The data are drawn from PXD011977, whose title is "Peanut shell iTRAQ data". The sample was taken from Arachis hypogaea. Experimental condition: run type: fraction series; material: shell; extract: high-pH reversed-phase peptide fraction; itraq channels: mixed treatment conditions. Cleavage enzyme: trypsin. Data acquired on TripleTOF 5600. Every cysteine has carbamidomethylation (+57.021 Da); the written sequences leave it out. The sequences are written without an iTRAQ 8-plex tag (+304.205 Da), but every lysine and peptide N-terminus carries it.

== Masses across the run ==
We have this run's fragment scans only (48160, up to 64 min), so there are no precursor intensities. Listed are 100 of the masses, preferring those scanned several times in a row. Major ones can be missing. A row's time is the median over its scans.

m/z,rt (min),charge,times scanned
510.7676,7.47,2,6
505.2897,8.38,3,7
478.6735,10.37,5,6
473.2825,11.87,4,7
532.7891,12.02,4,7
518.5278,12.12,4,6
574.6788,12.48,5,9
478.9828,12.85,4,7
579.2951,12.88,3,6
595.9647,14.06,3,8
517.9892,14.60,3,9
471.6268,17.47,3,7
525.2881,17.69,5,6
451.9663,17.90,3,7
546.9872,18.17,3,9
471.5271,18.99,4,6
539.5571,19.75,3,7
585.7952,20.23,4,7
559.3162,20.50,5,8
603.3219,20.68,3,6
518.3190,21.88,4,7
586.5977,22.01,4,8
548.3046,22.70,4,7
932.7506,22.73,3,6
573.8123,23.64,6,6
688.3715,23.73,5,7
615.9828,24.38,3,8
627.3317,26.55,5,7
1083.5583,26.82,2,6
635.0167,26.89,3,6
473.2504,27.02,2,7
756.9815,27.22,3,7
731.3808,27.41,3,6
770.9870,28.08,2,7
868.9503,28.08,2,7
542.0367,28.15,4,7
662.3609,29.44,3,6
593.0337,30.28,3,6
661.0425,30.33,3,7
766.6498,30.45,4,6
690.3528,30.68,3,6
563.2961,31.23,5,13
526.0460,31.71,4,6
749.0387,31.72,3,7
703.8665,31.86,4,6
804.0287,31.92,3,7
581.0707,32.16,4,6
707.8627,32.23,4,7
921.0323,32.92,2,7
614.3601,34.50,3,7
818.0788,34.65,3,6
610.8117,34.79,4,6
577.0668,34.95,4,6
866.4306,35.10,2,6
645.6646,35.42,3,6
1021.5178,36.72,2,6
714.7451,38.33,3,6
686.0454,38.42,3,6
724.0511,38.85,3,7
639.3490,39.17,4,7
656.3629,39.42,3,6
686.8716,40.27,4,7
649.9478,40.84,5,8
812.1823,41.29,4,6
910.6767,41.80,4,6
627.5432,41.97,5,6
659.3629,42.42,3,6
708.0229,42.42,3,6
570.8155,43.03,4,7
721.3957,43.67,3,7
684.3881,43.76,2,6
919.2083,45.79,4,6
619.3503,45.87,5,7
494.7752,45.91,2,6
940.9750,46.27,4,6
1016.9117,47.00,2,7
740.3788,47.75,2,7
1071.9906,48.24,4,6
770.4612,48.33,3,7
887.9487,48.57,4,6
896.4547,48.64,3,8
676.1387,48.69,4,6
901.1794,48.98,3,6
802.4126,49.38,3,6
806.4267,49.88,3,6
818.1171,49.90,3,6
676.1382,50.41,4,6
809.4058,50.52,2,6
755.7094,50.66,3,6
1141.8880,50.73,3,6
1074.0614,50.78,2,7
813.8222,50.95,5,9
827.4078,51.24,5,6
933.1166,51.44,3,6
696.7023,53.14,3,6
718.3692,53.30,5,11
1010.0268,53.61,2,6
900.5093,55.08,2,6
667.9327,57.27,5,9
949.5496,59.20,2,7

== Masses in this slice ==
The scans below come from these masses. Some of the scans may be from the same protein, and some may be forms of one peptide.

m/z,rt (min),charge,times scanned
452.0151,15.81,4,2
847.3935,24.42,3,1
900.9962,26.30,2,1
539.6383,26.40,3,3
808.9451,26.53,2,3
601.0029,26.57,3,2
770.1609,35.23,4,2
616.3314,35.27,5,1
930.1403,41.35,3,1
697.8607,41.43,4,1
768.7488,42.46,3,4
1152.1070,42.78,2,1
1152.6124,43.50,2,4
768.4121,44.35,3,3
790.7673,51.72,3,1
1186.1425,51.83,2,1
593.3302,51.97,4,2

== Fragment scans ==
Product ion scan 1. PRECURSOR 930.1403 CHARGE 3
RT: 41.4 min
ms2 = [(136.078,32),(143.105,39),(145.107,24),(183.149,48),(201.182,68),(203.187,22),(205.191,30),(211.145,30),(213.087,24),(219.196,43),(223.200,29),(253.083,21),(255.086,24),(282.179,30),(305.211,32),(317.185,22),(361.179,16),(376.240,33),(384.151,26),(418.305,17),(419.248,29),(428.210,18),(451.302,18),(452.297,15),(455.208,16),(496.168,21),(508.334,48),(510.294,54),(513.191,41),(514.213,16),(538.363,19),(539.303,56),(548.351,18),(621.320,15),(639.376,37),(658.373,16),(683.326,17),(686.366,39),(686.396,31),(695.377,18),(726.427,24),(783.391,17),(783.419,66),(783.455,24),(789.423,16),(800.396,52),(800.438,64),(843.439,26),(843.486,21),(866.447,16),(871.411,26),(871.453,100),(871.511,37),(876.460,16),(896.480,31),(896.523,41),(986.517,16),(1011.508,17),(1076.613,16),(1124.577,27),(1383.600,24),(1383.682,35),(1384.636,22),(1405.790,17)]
Interpretation: AYFNAPDGNEPLALDLGSMGK (0.90)
Protein: Beta-galactosidase (Ahy_A06g026284, A0A445CK23)
Marked peaks: 508.33 [y2+] | 639.38 [y3+] | 783.42 [y5+] | 896.52 [y6+] | 1405.79 [y11+] | 376.24 [b1+] | 539.30 [b2+] | 686.37 [b3+] | 800.44 [b4+] | 871.45 [b5+] | 986.52 [y17-NH3++] | 783.39 [b4-NH3+] | 658.37 [a3+] | 282.18 [internal PLA] | 384.15 [internal PDGN] | 513.19 [internal PDGNE] | 136.08 [immonium Y] | 305.21 [cleaved tag]

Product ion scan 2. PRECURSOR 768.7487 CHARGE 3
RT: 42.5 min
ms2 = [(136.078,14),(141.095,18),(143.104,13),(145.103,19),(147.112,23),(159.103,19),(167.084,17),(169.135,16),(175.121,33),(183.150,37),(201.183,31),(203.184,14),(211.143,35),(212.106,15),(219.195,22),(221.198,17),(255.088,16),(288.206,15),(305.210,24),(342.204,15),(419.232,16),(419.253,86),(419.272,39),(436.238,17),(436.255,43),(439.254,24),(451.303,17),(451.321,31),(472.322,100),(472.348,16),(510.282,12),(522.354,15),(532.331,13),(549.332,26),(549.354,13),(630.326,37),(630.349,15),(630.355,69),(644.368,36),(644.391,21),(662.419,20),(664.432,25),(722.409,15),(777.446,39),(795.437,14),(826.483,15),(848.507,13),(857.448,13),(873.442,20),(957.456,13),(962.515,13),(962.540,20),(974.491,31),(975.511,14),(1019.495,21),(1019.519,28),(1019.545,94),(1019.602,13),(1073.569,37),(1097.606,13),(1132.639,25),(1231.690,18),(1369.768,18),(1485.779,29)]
Interpretation: MLLDAGGGIVVTNDGN(+0.98)AILR (0.98)
Protein: T-complex protein 1 subunit gamma (Ahy_B09g097473, A0A444XPS3)
Marked peaks: 175.12 [y1+] | 288.21 [y2+] | 472.32 [y4+] | 644.37 [y6+] | 873.44 [y8+] | 974.49 [y9+] | 1073.57 [y10+] | 436.26 [b1+] | 549.33 [b2+] | 662.42 [b3+] | 777.45 [b4+] | 962.54 [b7+] | 1019.55 [b8+] | 1132.64 [b9+] | 1231.69 [b10+] | 957.46 [y9-NH3+] | 342.20 [internal LLD] | 305.21 [cleaved tag]

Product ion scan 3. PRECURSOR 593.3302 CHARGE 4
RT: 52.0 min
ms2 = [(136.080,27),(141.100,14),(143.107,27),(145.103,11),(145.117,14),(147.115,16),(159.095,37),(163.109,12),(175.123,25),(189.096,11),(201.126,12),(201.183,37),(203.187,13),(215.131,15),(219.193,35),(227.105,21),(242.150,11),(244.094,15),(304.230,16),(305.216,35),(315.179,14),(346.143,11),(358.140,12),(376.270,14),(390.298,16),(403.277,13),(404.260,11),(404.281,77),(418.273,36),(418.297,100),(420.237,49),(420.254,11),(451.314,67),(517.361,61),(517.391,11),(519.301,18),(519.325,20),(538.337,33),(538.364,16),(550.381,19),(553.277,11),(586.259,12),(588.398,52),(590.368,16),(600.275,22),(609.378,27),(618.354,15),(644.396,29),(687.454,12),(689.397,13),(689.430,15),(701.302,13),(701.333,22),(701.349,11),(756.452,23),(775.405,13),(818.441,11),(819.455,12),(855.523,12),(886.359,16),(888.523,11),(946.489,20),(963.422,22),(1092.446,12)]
Interpretation: LPEMIDQGDVLVFASK (0.90)
Protein: RNA helicase (Ahy_A06g027130, A0A445CMR5)
Marked peaks: 451.31 [y1+] | 609.38 [y3+] | 756.45 [y4+] | 855.52 [y5+] | 418.30 [b1+] | 644.40 [b3+] | 888.52 [b5+] | 390.30 [a1+]

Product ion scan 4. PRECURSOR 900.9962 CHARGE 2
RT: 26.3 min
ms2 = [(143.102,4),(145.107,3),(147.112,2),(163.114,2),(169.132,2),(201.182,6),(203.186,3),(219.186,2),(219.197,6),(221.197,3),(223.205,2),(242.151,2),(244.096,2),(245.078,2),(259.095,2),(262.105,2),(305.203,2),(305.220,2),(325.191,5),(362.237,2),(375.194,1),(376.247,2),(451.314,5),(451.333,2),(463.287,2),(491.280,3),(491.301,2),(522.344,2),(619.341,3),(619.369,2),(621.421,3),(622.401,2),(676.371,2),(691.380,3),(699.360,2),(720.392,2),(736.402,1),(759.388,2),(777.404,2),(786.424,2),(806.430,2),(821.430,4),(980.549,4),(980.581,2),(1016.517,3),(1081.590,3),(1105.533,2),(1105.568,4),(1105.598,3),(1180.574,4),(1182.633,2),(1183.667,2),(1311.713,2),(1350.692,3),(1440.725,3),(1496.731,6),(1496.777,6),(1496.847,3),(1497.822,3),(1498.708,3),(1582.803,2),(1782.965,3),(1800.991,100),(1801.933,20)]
Interpretation: WQTTPFDVAK (0.90)
Protein: threonine--tRNA ligase (Ahy_A05g025339, A0A445D857)
Marked peaks: 451.31 [y1+] | 522.34 [y2+] | 621.42 [y3+] | 980.58 [y6+] | 1081.59 [y7+] | 491.30 [b1+] | 619.34 [b2+] | 720.39 [b3+] | 821.43 [b4+] | 1180.57 [b7+] | 1350.69 [b9+] | 463.29 [a1+] | 1800.99 [p+]

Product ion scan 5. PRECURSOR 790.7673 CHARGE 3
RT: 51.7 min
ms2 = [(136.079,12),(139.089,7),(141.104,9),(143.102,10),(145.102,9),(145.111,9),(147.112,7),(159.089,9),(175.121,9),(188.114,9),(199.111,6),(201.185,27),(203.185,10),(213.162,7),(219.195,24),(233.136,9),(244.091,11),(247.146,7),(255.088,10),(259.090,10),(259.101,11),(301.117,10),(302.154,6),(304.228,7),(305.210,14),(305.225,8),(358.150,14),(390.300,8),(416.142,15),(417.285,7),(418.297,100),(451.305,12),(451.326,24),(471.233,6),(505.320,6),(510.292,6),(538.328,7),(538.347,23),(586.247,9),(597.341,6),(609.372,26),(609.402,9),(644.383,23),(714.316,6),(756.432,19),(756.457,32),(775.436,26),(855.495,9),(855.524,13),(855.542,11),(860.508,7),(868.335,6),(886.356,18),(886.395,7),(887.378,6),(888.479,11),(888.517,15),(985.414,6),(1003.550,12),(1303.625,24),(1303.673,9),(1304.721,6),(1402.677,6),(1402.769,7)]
The same neutral mass as scan 3, in a different charge state and at about the same time. Shared peaks include scan 3's b1+, b3+, b5+, y1+, y4+ and y5+.
Interpretation: LPEMIDQGDVLVFASK (0.99)
Protein: RNA helicase (Ahy_A06g027130, A0A445CMR5)
Marked peaks: 451.33 [y1+] | 538.35 [y2+] | 756.46 [y4+] | 855.52 [y5+] | 418.30 [b1+] | 644.38 [b3+] | 775.44 [b4+] | 888.52 [b5+] | 1003.55 [b6+] | 1303.67 [b9+] | 390.30 [a1+] | 416.14 [internal DQGD] | 714.32 [internal PEMIDQ]

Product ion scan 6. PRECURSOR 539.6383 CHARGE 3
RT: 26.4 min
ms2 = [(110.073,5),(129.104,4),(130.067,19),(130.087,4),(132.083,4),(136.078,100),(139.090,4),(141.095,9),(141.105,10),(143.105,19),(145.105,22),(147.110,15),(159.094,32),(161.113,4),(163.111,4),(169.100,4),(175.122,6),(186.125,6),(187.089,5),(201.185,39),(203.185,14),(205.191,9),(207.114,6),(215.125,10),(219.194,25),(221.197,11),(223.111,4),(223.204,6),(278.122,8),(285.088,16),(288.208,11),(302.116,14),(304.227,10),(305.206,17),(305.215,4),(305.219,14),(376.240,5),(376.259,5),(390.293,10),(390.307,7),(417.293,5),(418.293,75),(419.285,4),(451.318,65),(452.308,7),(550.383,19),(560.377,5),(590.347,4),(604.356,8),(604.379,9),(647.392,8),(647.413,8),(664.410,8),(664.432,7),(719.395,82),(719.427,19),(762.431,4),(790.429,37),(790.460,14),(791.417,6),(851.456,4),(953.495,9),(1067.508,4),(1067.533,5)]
Interpretation: IWDAYNVK (0.99)
Protein: T-complex protein 1 subunit gamma (Ahy_B09g097473, A0A444XPS3)
Marked peaks: 451.32 [y1+] | 550.38 [y2+] | 664.43 [y3+] | 418.29 [b1+] | 604.38 [b2+] | 719.40 [b3+] | 790.43 [b4+] | 953.50 [b5+] | 1067.53 [b6+] | 647.41 [y3-NH3+] | 390.31 [a1+] | 136.08 [immonium Y] | 159.09 [immonium W]

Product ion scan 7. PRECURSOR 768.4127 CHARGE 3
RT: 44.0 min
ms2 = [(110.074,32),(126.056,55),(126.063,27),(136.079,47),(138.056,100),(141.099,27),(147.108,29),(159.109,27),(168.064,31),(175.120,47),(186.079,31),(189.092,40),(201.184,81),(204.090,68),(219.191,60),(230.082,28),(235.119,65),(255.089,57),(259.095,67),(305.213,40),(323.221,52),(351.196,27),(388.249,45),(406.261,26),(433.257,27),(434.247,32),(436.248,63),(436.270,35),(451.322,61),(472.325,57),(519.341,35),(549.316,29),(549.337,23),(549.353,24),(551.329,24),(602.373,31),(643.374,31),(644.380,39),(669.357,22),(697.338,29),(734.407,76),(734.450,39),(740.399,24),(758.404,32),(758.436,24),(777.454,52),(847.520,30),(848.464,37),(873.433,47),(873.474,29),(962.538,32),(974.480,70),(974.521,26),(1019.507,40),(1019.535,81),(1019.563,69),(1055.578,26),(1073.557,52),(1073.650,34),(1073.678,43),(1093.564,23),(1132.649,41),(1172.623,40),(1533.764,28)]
Against scan 2, the neutral mass is about 1.01 Da lighter. Recurring here: that scan's b1+, b2+, b4+, b7+, b8+, b9+, y1+ and y4+.
Interpretation: MLLDAGGGIVVTNDGNAILR (0.90)
Protein: T-complex protein 1 subunit gamma (Ahy_B09g097473, A0A444XPS3)
Marked peaks: 175.12 [y1+] | 472.33 [y4+] | 758.40 [y7+] | 436.25 [b1+] | 549.34 [b2+] | 777.45 [b4+] | 962.54 [b7+] | 1019.56 [b8+] | 1132.65 [b9+] | 740.40 [y7-H2O+] | 305.21 [cleaved tag]

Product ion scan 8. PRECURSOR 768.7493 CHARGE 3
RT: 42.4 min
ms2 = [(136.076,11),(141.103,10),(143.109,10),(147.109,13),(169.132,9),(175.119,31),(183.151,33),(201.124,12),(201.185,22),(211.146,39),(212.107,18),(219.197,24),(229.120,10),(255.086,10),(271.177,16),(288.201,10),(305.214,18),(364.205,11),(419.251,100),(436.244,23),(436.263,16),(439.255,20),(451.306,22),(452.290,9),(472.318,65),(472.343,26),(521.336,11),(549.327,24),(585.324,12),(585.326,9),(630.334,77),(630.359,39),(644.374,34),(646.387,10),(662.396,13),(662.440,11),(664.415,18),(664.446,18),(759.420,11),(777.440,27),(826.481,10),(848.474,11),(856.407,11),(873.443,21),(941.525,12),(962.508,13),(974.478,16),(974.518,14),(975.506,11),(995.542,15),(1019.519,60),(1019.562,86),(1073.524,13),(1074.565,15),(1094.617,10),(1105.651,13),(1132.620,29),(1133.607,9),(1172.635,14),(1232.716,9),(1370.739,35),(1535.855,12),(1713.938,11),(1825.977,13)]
Same precursor as scan 2 and at about the same time. Recurring here: that scan's b8+, b9+, y1+, y2+, y4+, y6+, y8+ and y9+.
Interpretation: MLLDAGGGIVVTNDGN(+0.98)AILR (0.98)
Protein: T-complex protein 1 subunit gamma (Ahy_B09g097473, A0A444XPS3)
Marked peaks: 175.12 [y1+] | 288.20 [y2+] | 472.32 [y4+] | 644.37 [y6+] | 873.44 [y8+] | 974.48 [y9+] | 1172.64 [y11+] | 436.24 [b1+] | 549.33 [b2+] | 777.44 [b4+] | 848.47 [b5+] | 962.51 [b7+] | 1019.56 [b8+] | 1132.62 [b9+] | 271.18 [y2-NH3+] | 856.41 [y8-NH3+] | 759.42 [b4-H2O+] | 521.34 [a2+]

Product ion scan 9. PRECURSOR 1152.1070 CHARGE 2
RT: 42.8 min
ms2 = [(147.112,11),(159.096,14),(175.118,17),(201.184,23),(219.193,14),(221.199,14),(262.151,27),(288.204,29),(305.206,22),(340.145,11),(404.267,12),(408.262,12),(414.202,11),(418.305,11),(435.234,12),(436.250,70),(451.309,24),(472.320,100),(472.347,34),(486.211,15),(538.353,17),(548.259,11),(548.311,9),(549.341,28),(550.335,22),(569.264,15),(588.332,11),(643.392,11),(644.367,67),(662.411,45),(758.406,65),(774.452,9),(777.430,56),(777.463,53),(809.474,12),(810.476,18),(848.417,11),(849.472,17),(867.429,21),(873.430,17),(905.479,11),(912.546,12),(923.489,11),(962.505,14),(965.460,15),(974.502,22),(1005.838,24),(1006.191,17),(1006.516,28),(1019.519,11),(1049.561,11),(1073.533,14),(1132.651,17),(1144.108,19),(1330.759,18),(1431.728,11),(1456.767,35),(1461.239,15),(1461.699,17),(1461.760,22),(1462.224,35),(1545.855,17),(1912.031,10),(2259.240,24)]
Same neutral mass as scan 7, at another charge. Recurring here: scan 7's b1+, b2+, b4+, b9+, y1+, y4+ and y7+.
Interpretation: MLLDAGGGIVVTNDGNAILR (0.90)
Protein: T-complex protein 1 subunit gamma (Ahy_B09g097473, A0A444XPS3)
Marked peaks: 175.12 [y1+] | 288.20 [y2+] | 472.32 [y4+] | 643.39 [y6+] | 758.41 [y7+] | 436.25 [b1+] | 549.34 [b2+] | 662.41 [b3+] | 777.46 [b4+] | 1132.65 [b9+] | 1330.76 [b11+] | 1545.86 [b13+] | 408.26 [a1+]

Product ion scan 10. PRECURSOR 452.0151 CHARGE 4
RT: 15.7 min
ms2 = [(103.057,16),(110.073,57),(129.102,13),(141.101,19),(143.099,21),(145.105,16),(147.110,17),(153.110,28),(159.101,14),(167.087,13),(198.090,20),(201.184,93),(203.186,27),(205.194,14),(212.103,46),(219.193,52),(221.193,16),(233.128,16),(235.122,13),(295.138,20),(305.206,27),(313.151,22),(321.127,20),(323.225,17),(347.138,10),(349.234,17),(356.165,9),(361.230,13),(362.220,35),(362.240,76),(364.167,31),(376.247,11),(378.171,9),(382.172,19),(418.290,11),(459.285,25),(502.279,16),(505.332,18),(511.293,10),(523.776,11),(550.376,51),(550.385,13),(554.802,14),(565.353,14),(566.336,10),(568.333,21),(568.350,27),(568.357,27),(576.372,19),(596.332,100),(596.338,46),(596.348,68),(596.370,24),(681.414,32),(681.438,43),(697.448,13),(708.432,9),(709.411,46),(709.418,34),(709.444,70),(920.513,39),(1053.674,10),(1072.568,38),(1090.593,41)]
Interpretation: GPHIPNTSFVK (0.99)
Protein: threonine--tRNA ligase (Ahy_A05g025339, A0A445D857)
Marked peaks: 550.39 [y2+] | 697.45 [y3+] | 349.23 [y3++] | 362.24 [b1+] | 459.29 [b2+] | 596.35 [b3+] | 709.42 [b4+] | 920.51 [b6+] | 511.29 [b7++] | 554.80 [b8++] | 502.28 [b7-H2O++] | 1090.59 [b8-H2O+] | 568.35 [a3+] | 681.44 [a4+] | 295.14 [internal PNT-H2O] | 313.15 [internal PNT] | 110.07 [immonium H]

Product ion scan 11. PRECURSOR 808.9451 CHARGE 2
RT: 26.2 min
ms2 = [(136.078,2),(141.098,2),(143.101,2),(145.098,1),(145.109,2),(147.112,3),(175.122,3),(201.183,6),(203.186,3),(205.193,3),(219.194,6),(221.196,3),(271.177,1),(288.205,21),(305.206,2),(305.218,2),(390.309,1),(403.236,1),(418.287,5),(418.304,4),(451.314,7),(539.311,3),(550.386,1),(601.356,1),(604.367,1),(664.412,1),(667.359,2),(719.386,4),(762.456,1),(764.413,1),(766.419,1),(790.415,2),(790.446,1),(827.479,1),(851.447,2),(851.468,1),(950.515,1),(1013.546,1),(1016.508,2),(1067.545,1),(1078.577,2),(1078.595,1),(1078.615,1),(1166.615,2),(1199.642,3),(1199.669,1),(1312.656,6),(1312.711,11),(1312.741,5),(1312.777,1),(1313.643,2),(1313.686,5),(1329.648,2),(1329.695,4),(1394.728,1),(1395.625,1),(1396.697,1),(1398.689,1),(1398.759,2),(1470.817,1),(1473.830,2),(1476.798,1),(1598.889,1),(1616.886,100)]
The same neutral mass as scan 6, in a different charge state and at about the same time. Recurring here: scan 6's b1+, b2+, b4+, b6+, y1+ and y2+.
Interpretation: IWDAYNVK (0.90)
Protein: T-complex protein 1 subunit gamma (Ahy_B09g097473, A0A444XPS3)
Marked peaks: 451.31 [y1+] | 550.39 [y2+] | 827.48 [y4+] | 1013.55 [y6+] | 1199.64 [y7+] | 418.30 [b1+] | 604.37 [b2+] | 790.45 [b4+] | 1067.55 [b6+] | 1166.62 [b7+] | 390.31 [a1+] | 136.08 [immonium Y]

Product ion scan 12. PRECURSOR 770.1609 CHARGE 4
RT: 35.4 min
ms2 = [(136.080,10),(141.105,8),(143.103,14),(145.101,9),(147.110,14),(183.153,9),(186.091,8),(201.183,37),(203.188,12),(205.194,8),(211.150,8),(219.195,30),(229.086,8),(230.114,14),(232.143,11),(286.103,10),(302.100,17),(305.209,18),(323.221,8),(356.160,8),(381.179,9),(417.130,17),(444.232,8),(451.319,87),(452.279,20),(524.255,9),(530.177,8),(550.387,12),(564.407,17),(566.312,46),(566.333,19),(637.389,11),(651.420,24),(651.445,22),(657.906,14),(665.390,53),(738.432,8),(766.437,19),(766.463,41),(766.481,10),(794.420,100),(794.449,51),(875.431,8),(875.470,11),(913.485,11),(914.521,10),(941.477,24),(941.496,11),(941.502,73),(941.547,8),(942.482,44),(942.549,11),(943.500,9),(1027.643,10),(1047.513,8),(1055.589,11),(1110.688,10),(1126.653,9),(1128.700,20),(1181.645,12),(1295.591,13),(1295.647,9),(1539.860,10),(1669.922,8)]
Interpretation: LRPGVVTTVSPGSNITFGDTHLAMFR (0.70); or another sequence or form (0.30)
Protein: FHA domain-containing protein (Ahy_B04g068997, A0A444ZBC4), if the peptide is right
Marked peaks: 524.26 [y4+] | 875.47 [y7+] | 1047.51 [y9+] | 1027.64 [b7+] | 1128.70 [b8+] | 657.91 [b10++] | 1669.92 [b14+] | 942.55 [b16++] | 1110.69 [b8-H2O+]

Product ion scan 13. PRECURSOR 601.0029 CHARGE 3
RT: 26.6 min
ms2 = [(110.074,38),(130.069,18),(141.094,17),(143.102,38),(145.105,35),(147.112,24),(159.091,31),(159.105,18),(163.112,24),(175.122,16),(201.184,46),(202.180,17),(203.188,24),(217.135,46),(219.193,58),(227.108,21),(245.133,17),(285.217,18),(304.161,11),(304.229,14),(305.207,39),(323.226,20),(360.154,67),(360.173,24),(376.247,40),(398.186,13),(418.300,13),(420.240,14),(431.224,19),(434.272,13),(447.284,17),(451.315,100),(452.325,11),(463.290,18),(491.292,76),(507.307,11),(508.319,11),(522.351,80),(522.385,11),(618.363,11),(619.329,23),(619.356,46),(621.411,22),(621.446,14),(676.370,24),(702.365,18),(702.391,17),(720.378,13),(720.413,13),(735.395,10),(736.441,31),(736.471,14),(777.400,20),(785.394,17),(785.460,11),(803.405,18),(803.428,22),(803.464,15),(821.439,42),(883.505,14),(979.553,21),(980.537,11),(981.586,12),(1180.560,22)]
Same neutral mass as scan 4, in a different charge state and at about the same time. The peaks in common include scan 4's b1+, b2+, b4+, y1+, y2+ and y3+.
Interpretation: WQTTPFDVAK (0.99)
Protein: threonine--tRNA ligase (Ahy_A05g025339, A0A445D857)
Marked peaks: 451.32 [y1+] | 522.35 [y2+] | 621.41 [y3+] | 736.44 [y4+] | 883.51 [y5+] | 491.29 [b1+] | 619.36 [b2+] | 821.44 [b4+] | 702.39 [b3-H2O+] | 803.43 [b4-H2O+] | 463.29 [a1+] | 360.15 [internal PFD] | 159.09 [immonium W] | 305.21 [cleaved tag]

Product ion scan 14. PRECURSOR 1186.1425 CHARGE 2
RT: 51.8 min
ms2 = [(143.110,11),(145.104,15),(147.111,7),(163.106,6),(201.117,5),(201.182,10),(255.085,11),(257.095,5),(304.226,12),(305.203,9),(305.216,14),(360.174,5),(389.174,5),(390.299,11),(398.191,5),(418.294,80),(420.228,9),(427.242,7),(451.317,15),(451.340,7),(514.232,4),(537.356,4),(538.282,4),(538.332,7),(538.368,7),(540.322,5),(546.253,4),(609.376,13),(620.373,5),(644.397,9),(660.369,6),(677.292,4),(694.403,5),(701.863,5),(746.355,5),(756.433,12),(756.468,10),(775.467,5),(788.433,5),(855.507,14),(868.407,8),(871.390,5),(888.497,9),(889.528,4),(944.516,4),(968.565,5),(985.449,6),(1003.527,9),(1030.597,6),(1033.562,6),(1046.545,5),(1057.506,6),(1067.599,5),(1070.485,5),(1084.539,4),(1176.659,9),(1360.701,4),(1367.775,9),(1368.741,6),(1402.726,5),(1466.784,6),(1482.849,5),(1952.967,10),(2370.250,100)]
Interpretation: LPEMIDQGDVLVFASK selected as M+1 (0.98)
Protein: RNA helicase (Ahy_A06g027130, A0A445CMR5)
Marked peaks: 451.32 [y1+] | 609.38 [y3+] | 756.47 [y4+] | 855.51 [y5+] | 620.37 [y9++] | 1367.78 [y10+] | 418.29 [b1+] | 644.40 [b3+] | 1003.53 [b6+] | 1402.73 [b10+] | 390.30 [a1+] | 1176.66 [p-H2O++]

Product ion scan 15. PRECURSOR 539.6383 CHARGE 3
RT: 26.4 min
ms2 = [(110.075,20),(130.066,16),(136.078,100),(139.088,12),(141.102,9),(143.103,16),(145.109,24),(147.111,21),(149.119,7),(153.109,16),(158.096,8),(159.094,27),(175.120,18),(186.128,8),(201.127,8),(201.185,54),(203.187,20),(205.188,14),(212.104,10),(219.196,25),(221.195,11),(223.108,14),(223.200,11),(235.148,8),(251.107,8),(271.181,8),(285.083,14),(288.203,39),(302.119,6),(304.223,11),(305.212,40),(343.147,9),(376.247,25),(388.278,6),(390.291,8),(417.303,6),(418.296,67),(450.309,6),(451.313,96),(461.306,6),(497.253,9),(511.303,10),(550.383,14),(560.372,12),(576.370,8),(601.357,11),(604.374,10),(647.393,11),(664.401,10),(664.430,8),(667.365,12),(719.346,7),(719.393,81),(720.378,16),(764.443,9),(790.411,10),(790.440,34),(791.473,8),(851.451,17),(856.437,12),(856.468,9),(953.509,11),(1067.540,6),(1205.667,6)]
The same precursor as scan 6 and at about the same time. Shared peaks include that scan's b2+, b3+, b4+, b5+, b6+, y1+, y2+ and y3+.
Interpretation: IWDAYNVK (0.99)
Protein: T-complex protein 1 subunit gamma (Ahy_B09g097473, A0A444XPS3)
Marked peaks: 451.31 [y1+] | 550.38 [y2+] | 664.43 [y3+] | 418.30 [b1+] | 604.37 [b2+] | 719.39 [b3+] | 790.44 [b4+] | 953.51 [b5+] | 1067.54 [b6+] | 647.39 [y3-NH3+] | 576.37 [a2+] | 136.08 [immonium Y] | 159.09 [immonium W] | 305.21 [cleaved tag]

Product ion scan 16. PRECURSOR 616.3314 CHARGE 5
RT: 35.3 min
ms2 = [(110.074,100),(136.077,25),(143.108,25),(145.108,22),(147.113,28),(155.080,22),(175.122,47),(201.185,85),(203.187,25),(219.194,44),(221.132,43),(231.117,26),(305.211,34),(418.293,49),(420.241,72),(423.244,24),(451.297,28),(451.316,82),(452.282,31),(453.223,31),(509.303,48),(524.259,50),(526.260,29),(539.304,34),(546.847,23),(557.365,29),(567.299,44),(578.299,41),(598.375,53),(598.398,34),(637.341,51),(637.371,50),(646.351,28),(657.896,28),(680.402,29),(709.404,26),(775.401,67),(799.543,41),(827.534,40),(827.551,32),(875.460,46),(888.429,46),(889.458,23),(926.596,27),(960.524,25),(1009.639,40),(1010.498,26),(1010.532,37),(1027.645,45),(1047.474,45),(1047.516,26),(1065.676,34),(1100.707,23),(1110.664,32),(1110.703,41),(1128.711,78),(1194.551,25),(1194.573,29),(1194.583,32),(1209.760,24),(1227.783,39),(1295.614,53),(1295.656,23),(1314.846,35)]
Interpretation: LRPGVVTTVSPGSNITFGDTHLAMFR (0.99)
Protein: FHA domain-containing protein (Ahy_B04g068997, A0A444ZBC4)
Marked peaks: 175.12 [y1+] | 453.22 [y3+] | 524.26 [y4+] | 637.34 [y5+] | 875.46 [y7+] | 1047.52 [y9+] | 1194.57 [y10+] | 1295.61 [y11+] | 418.29 [b1+] | 827.53 [b5+] | 926.60 [b6+] | 1027.65 [b7+] | 1128.71 [b8+] | 1227.78 [b9+] | 657.90 [b10++] | 557.37 [b2-NH3+] | 1009.64 [b7-H2O+] | 1110.70 [b8-H2O+] | 1209.76 [b9-H2O+] | 799.54 [a5+] | 1100.71 [a8+] | 305.21 [cleaved tag]

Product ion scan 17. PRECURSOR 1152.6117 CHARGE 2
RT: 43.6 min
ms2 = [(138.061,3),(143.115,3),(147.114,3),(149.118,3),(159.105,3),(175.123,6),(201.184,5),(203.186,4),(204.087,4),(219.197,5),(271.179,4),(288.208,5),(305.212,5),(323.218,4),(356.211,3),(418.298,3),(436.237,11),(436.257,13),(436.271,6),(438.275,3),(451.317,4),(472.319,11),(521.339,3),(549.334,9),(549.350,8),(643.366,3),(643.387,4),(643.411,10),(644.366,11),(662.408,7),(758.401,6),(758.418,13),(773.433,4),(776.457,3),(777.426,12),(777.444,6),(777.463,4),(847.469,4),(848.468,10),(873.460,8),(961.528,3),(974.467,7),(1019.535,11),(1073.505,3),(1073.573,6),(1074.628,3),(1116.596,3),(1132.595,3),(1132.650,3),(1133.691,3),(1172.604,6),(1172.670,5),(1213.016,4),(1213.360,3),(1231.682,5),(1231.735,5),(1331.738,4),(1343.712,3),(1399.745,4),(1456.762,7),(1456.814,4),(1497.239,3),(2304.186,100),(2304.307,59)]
Same neutral mass as scan 2, in a different charge state. A modification may sit on another residue here, which would move the fragments between the two sites. Recurring here: that scan's b3+, b4+, b8+, b9+, b10+, y2+, y4+ and y10+.
Interpretation: MLLDAGGGIVVTN(+0.98)DGNAILR (0.85); or MLLDAGGGIVVTNDGN(+0.98)AILR (0.10)
The doubt is over which residue is modified.
Protein: T-complex protein 1 subunit gamma (Ahy_B09g097473, A0A444XPS3)
Marked peaks, assuming the first: 288.21 [y2+] | 472.32 [y4+] | 643.39 [y6+] | 758.42 [y7+] | 974.47 [y9+] | 1073.57 [y10+] | 1172.60 [y11+] | 643.37 [y12++] | 1399.75 [y14+] | 1456.76 [y15+] | 436.26 [b1+] | 549.33 [b2+] | 662.41 [b3+] | 777.44 [b4+] | 848.47 [b5+] | 1019.54 [b8+] | 1132.65 [b9+] | 1231.68 [b10+] | 271.18 [y2-NH3+] | 521.34 [a2+] | 305.21 [cleaved tag]

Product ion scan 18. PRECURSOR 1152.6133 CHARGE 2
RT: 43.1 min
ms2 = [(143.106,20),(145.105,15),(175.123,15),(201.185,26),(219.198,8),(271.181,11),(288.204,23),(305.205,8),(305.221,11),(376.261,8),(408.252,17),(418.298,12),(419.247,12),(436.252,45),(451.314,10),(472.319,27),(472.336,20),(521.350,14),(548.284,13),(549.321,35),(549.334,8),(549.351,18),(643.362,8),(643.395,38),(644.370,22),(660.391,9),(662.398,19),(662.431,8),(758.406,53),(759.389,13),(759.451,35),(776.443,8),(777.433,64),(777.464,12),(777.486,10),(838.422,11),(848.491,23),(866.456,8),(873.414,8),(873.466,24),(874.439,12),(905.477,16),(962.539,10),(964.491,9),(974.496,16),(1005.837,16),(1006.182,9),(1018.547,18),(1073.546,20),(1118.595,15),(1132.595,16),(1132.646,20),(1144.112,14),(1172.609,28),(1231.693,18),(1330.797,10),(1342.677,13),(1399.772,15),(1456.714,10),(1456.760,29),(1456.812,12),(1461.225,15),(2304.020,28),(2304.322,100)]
The same precursor as scan 17. The peaks in common include scan 17's y2+, y4+, y6+, y7+, y11+, y12++, y14+ and y15+.
Interpretation: MLLDAGGGIVVTN(+0.98)DGNAILR (0.75); or MLLDAGGGIVVTNDGN(+0.98)AILR (0.25)
The doubt is over which residue is modified.
Protein: T-complex protein 1 subunit gamma (Ahy_B09g097473, A0A444XPS3)
Marked peaks, assuming the first: 288.20 [y2+] | 472.32 [y4+] | 643.40 [y6+] | 758.41 [y7+] | 974.50 [y9+] | 1073.55 [y10+] | 1172.61 [y11+] | 643.36 [y12++] | 1399.77 [y14+] | 1456.76 [y15+] | 436.25 [b1+] | 549.33 [b2+] | 662.43 [b3+] | 777.43 [b4+] | 848.49 [b5+] | 962.54 [b7+] | 1132.65 [b9+] | 1231.69 [b10+] | 1330.80 [b11+] | 271.18 [y2-NH3+] | 759.45 [b4-H2O+] | 408.25 [a1+] | 521.35 [a2+] | 1144.11 [p-NH3++]

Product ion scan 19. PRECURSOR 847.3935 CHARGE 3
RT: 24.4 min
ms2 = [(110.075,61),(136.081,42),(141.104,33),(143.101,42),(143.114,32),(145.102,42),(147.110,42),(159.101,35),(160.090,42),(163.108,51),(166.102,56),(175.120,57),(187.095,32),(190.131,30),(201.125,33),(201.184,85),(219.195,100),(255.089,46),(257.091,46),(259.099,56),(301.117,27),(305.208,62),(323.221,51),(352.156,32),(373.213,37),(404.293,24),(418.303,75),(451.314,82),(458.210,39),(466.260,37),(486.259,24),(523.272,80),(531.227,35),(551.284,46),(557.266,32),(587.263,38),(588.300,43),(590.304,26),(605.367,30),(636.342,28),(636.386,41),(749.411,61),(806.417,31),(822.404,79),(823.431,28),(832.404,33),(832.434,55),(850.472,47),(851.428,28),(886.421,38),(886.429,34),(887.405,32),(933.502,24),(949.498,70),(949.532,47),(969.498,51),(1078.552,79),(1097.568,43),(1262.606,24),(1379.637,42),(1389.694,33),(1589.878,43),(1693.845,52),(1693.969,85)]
Interpretation: LSEDTVEADDQFGELGAHM(+15.99)R (0.90)
Protein: DNA-directed RNA polymerase RpoA/D/Rpb3-type domain-containing protein (Ahy_A04g020182, A0A444ZJ00)
Marked peaks: 175.12 [y1+] | 587.26 [y5+] | 886.42 [y8+] | 418.30 [b1+] | 749.41 [b4+] | 949.50 [b6+] | 1078.55 [b7+] | 1379.64 [b10+] | 523.27 [y5-CH4SO+] | 887.41 [y16-H2O++] | 832.43 [b5-H2O+]

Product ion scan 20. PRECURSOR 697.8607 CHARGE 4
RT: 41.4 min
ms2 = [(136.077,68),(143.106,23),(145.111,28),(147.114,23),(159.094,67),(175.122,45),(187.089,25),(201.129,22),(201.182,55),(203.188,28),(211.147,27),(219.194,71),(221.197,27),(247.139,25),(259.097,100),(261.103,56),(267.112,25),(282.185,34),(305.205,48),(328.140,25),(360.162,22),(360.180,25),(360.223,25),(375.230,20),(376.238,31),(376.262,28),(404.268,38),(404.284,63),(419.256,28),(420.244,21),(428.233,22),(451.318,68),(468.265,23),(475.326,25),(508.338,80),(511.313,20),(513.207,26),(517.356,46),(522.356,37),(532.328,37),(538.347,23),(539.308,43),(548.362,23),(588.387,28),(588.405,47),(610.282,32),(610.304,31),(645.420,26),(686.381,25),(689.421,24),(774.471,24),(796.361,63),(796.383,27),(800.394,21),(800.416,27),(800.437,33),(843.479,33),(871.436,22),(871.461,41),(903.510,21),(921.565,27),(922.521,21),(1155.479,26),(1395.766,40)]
The same neutral mass as scan 1, in a different charge state and at about the same time. Recurring here: scan 1's b2+, b3+, b5+ and y2+.
Interpretation: AYFNAPDGNEPLALDLGSMGK (0.90)
Protein: Beta-galactosidase (Ahy_A06g026284, A0A445CK23)
Marked peaks: 451.32 [y1+] | 508.34 [y2+] | 539.31 [b2+] | 686.38 [b3+] | 800.42 [b4+] | 871.46 [b5+] | 511.31 [a2+] | 136.08 [immonium Y]

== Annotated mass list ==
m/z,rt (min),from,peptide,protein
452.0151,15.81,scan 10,GPHIPNTSFVK,threonine--tRNA ligase (A0A445D857)
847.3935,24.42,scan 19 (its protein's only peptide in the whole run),LSEDTVEADDQFGELGAHM(+15.99)R,DNA-directed RNA polymerase RpoA/D/Rpb3-type domain-containing protein (A0A444ZJ00) (rests on one peptide)
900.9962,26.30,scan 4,WQTTPFDVAK,threonine--tRNA ligase (A0A445D857)
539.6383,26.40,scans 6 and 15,IWDAYNVK,T-complex protein 1 subunit gamma (A0A444XPS3)
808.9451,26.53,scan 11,IWDAYNVK,T-complex protein 1 subunit gamma (A0A444XPS3)
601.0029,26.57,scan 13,WQTTPFDVAK,threonine--tRNA ligase (A0A445D857)
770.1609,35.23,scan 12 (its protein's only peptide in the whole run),LRPGVVTTVSPGSNITFGDTHLAMFR (uncertain),"FHA domain-containing protein (A0A444ZBC4), if the peptide is right (rests on one peptide)"
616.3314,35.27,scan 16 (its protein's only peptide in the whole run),LRPGVVTTVSPGSNITFGDTHLAMFR,FHA domain-containing protein (A0A444ZBC4) (rests on one peptide)
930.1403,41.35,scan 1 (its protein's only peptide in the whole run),AYFNAPDGNEPLALDLGSMGK,Beta-galactosidase (A0A445CK23) (rests on one peptide)
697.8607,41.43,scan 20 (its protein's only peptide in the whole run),AYFNAPDGNEPLALDLGSMGK,Beta-galactosidase (A0A445CK23) (rests on one peptide)
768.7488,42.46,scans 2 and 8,MLLDAGGGIVVTNDGN(+0.98)AILR,T-complex protein 1 subunit gamma (A0A444XPS3)
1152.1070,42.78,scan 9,MLLDAGGGIVVTNDGNAILR,T-complex protein 1 subunit gamma (A0A444XPS3)
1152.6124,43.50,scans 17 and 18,MLLDAGGGIVVTN(+0.98)DGNAILR (site uncertain),T-complex protein 1 subunit gamma (A0A444XPS3)
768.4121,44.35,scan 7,MLLDAGGGIVVTNDGNAILR,T-complex protein 1 subunit gamma (A0A444XPS3)
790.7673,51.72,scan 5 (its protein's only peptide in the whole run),LPEMIDQGDVLVFASK,RNA helicase (A0A445CMR5) (rests on one peptide)
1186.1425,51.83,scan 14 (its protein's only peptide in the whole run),LPEMIDQGDVLVFASK selected as M+1,RNA helicase (A0A445CMR5) (rests on one peptide)
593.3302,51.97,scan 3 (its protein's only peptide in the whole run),LPEMIDQGDVLVFASK,RNA helicase (A0A445CMR5) (rests on one peptide)

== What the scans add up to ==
- Scans 2, 6, 7, 8, 9, 11, 15, 17 and 18: 2 peptides of T-complex protein 1 subunit gamma (Ahy_B09g097473, A0A444XPS3). These scans cover residues 47-66 and 495-502 of its 557 residues.
- Scans 4, 10 and 13: 2 peptides of threonine--tRNA ligase (Ahy_A05g025339, A0A445D857). These scans cover residues 91-100 and 262-272 of its 714 residues.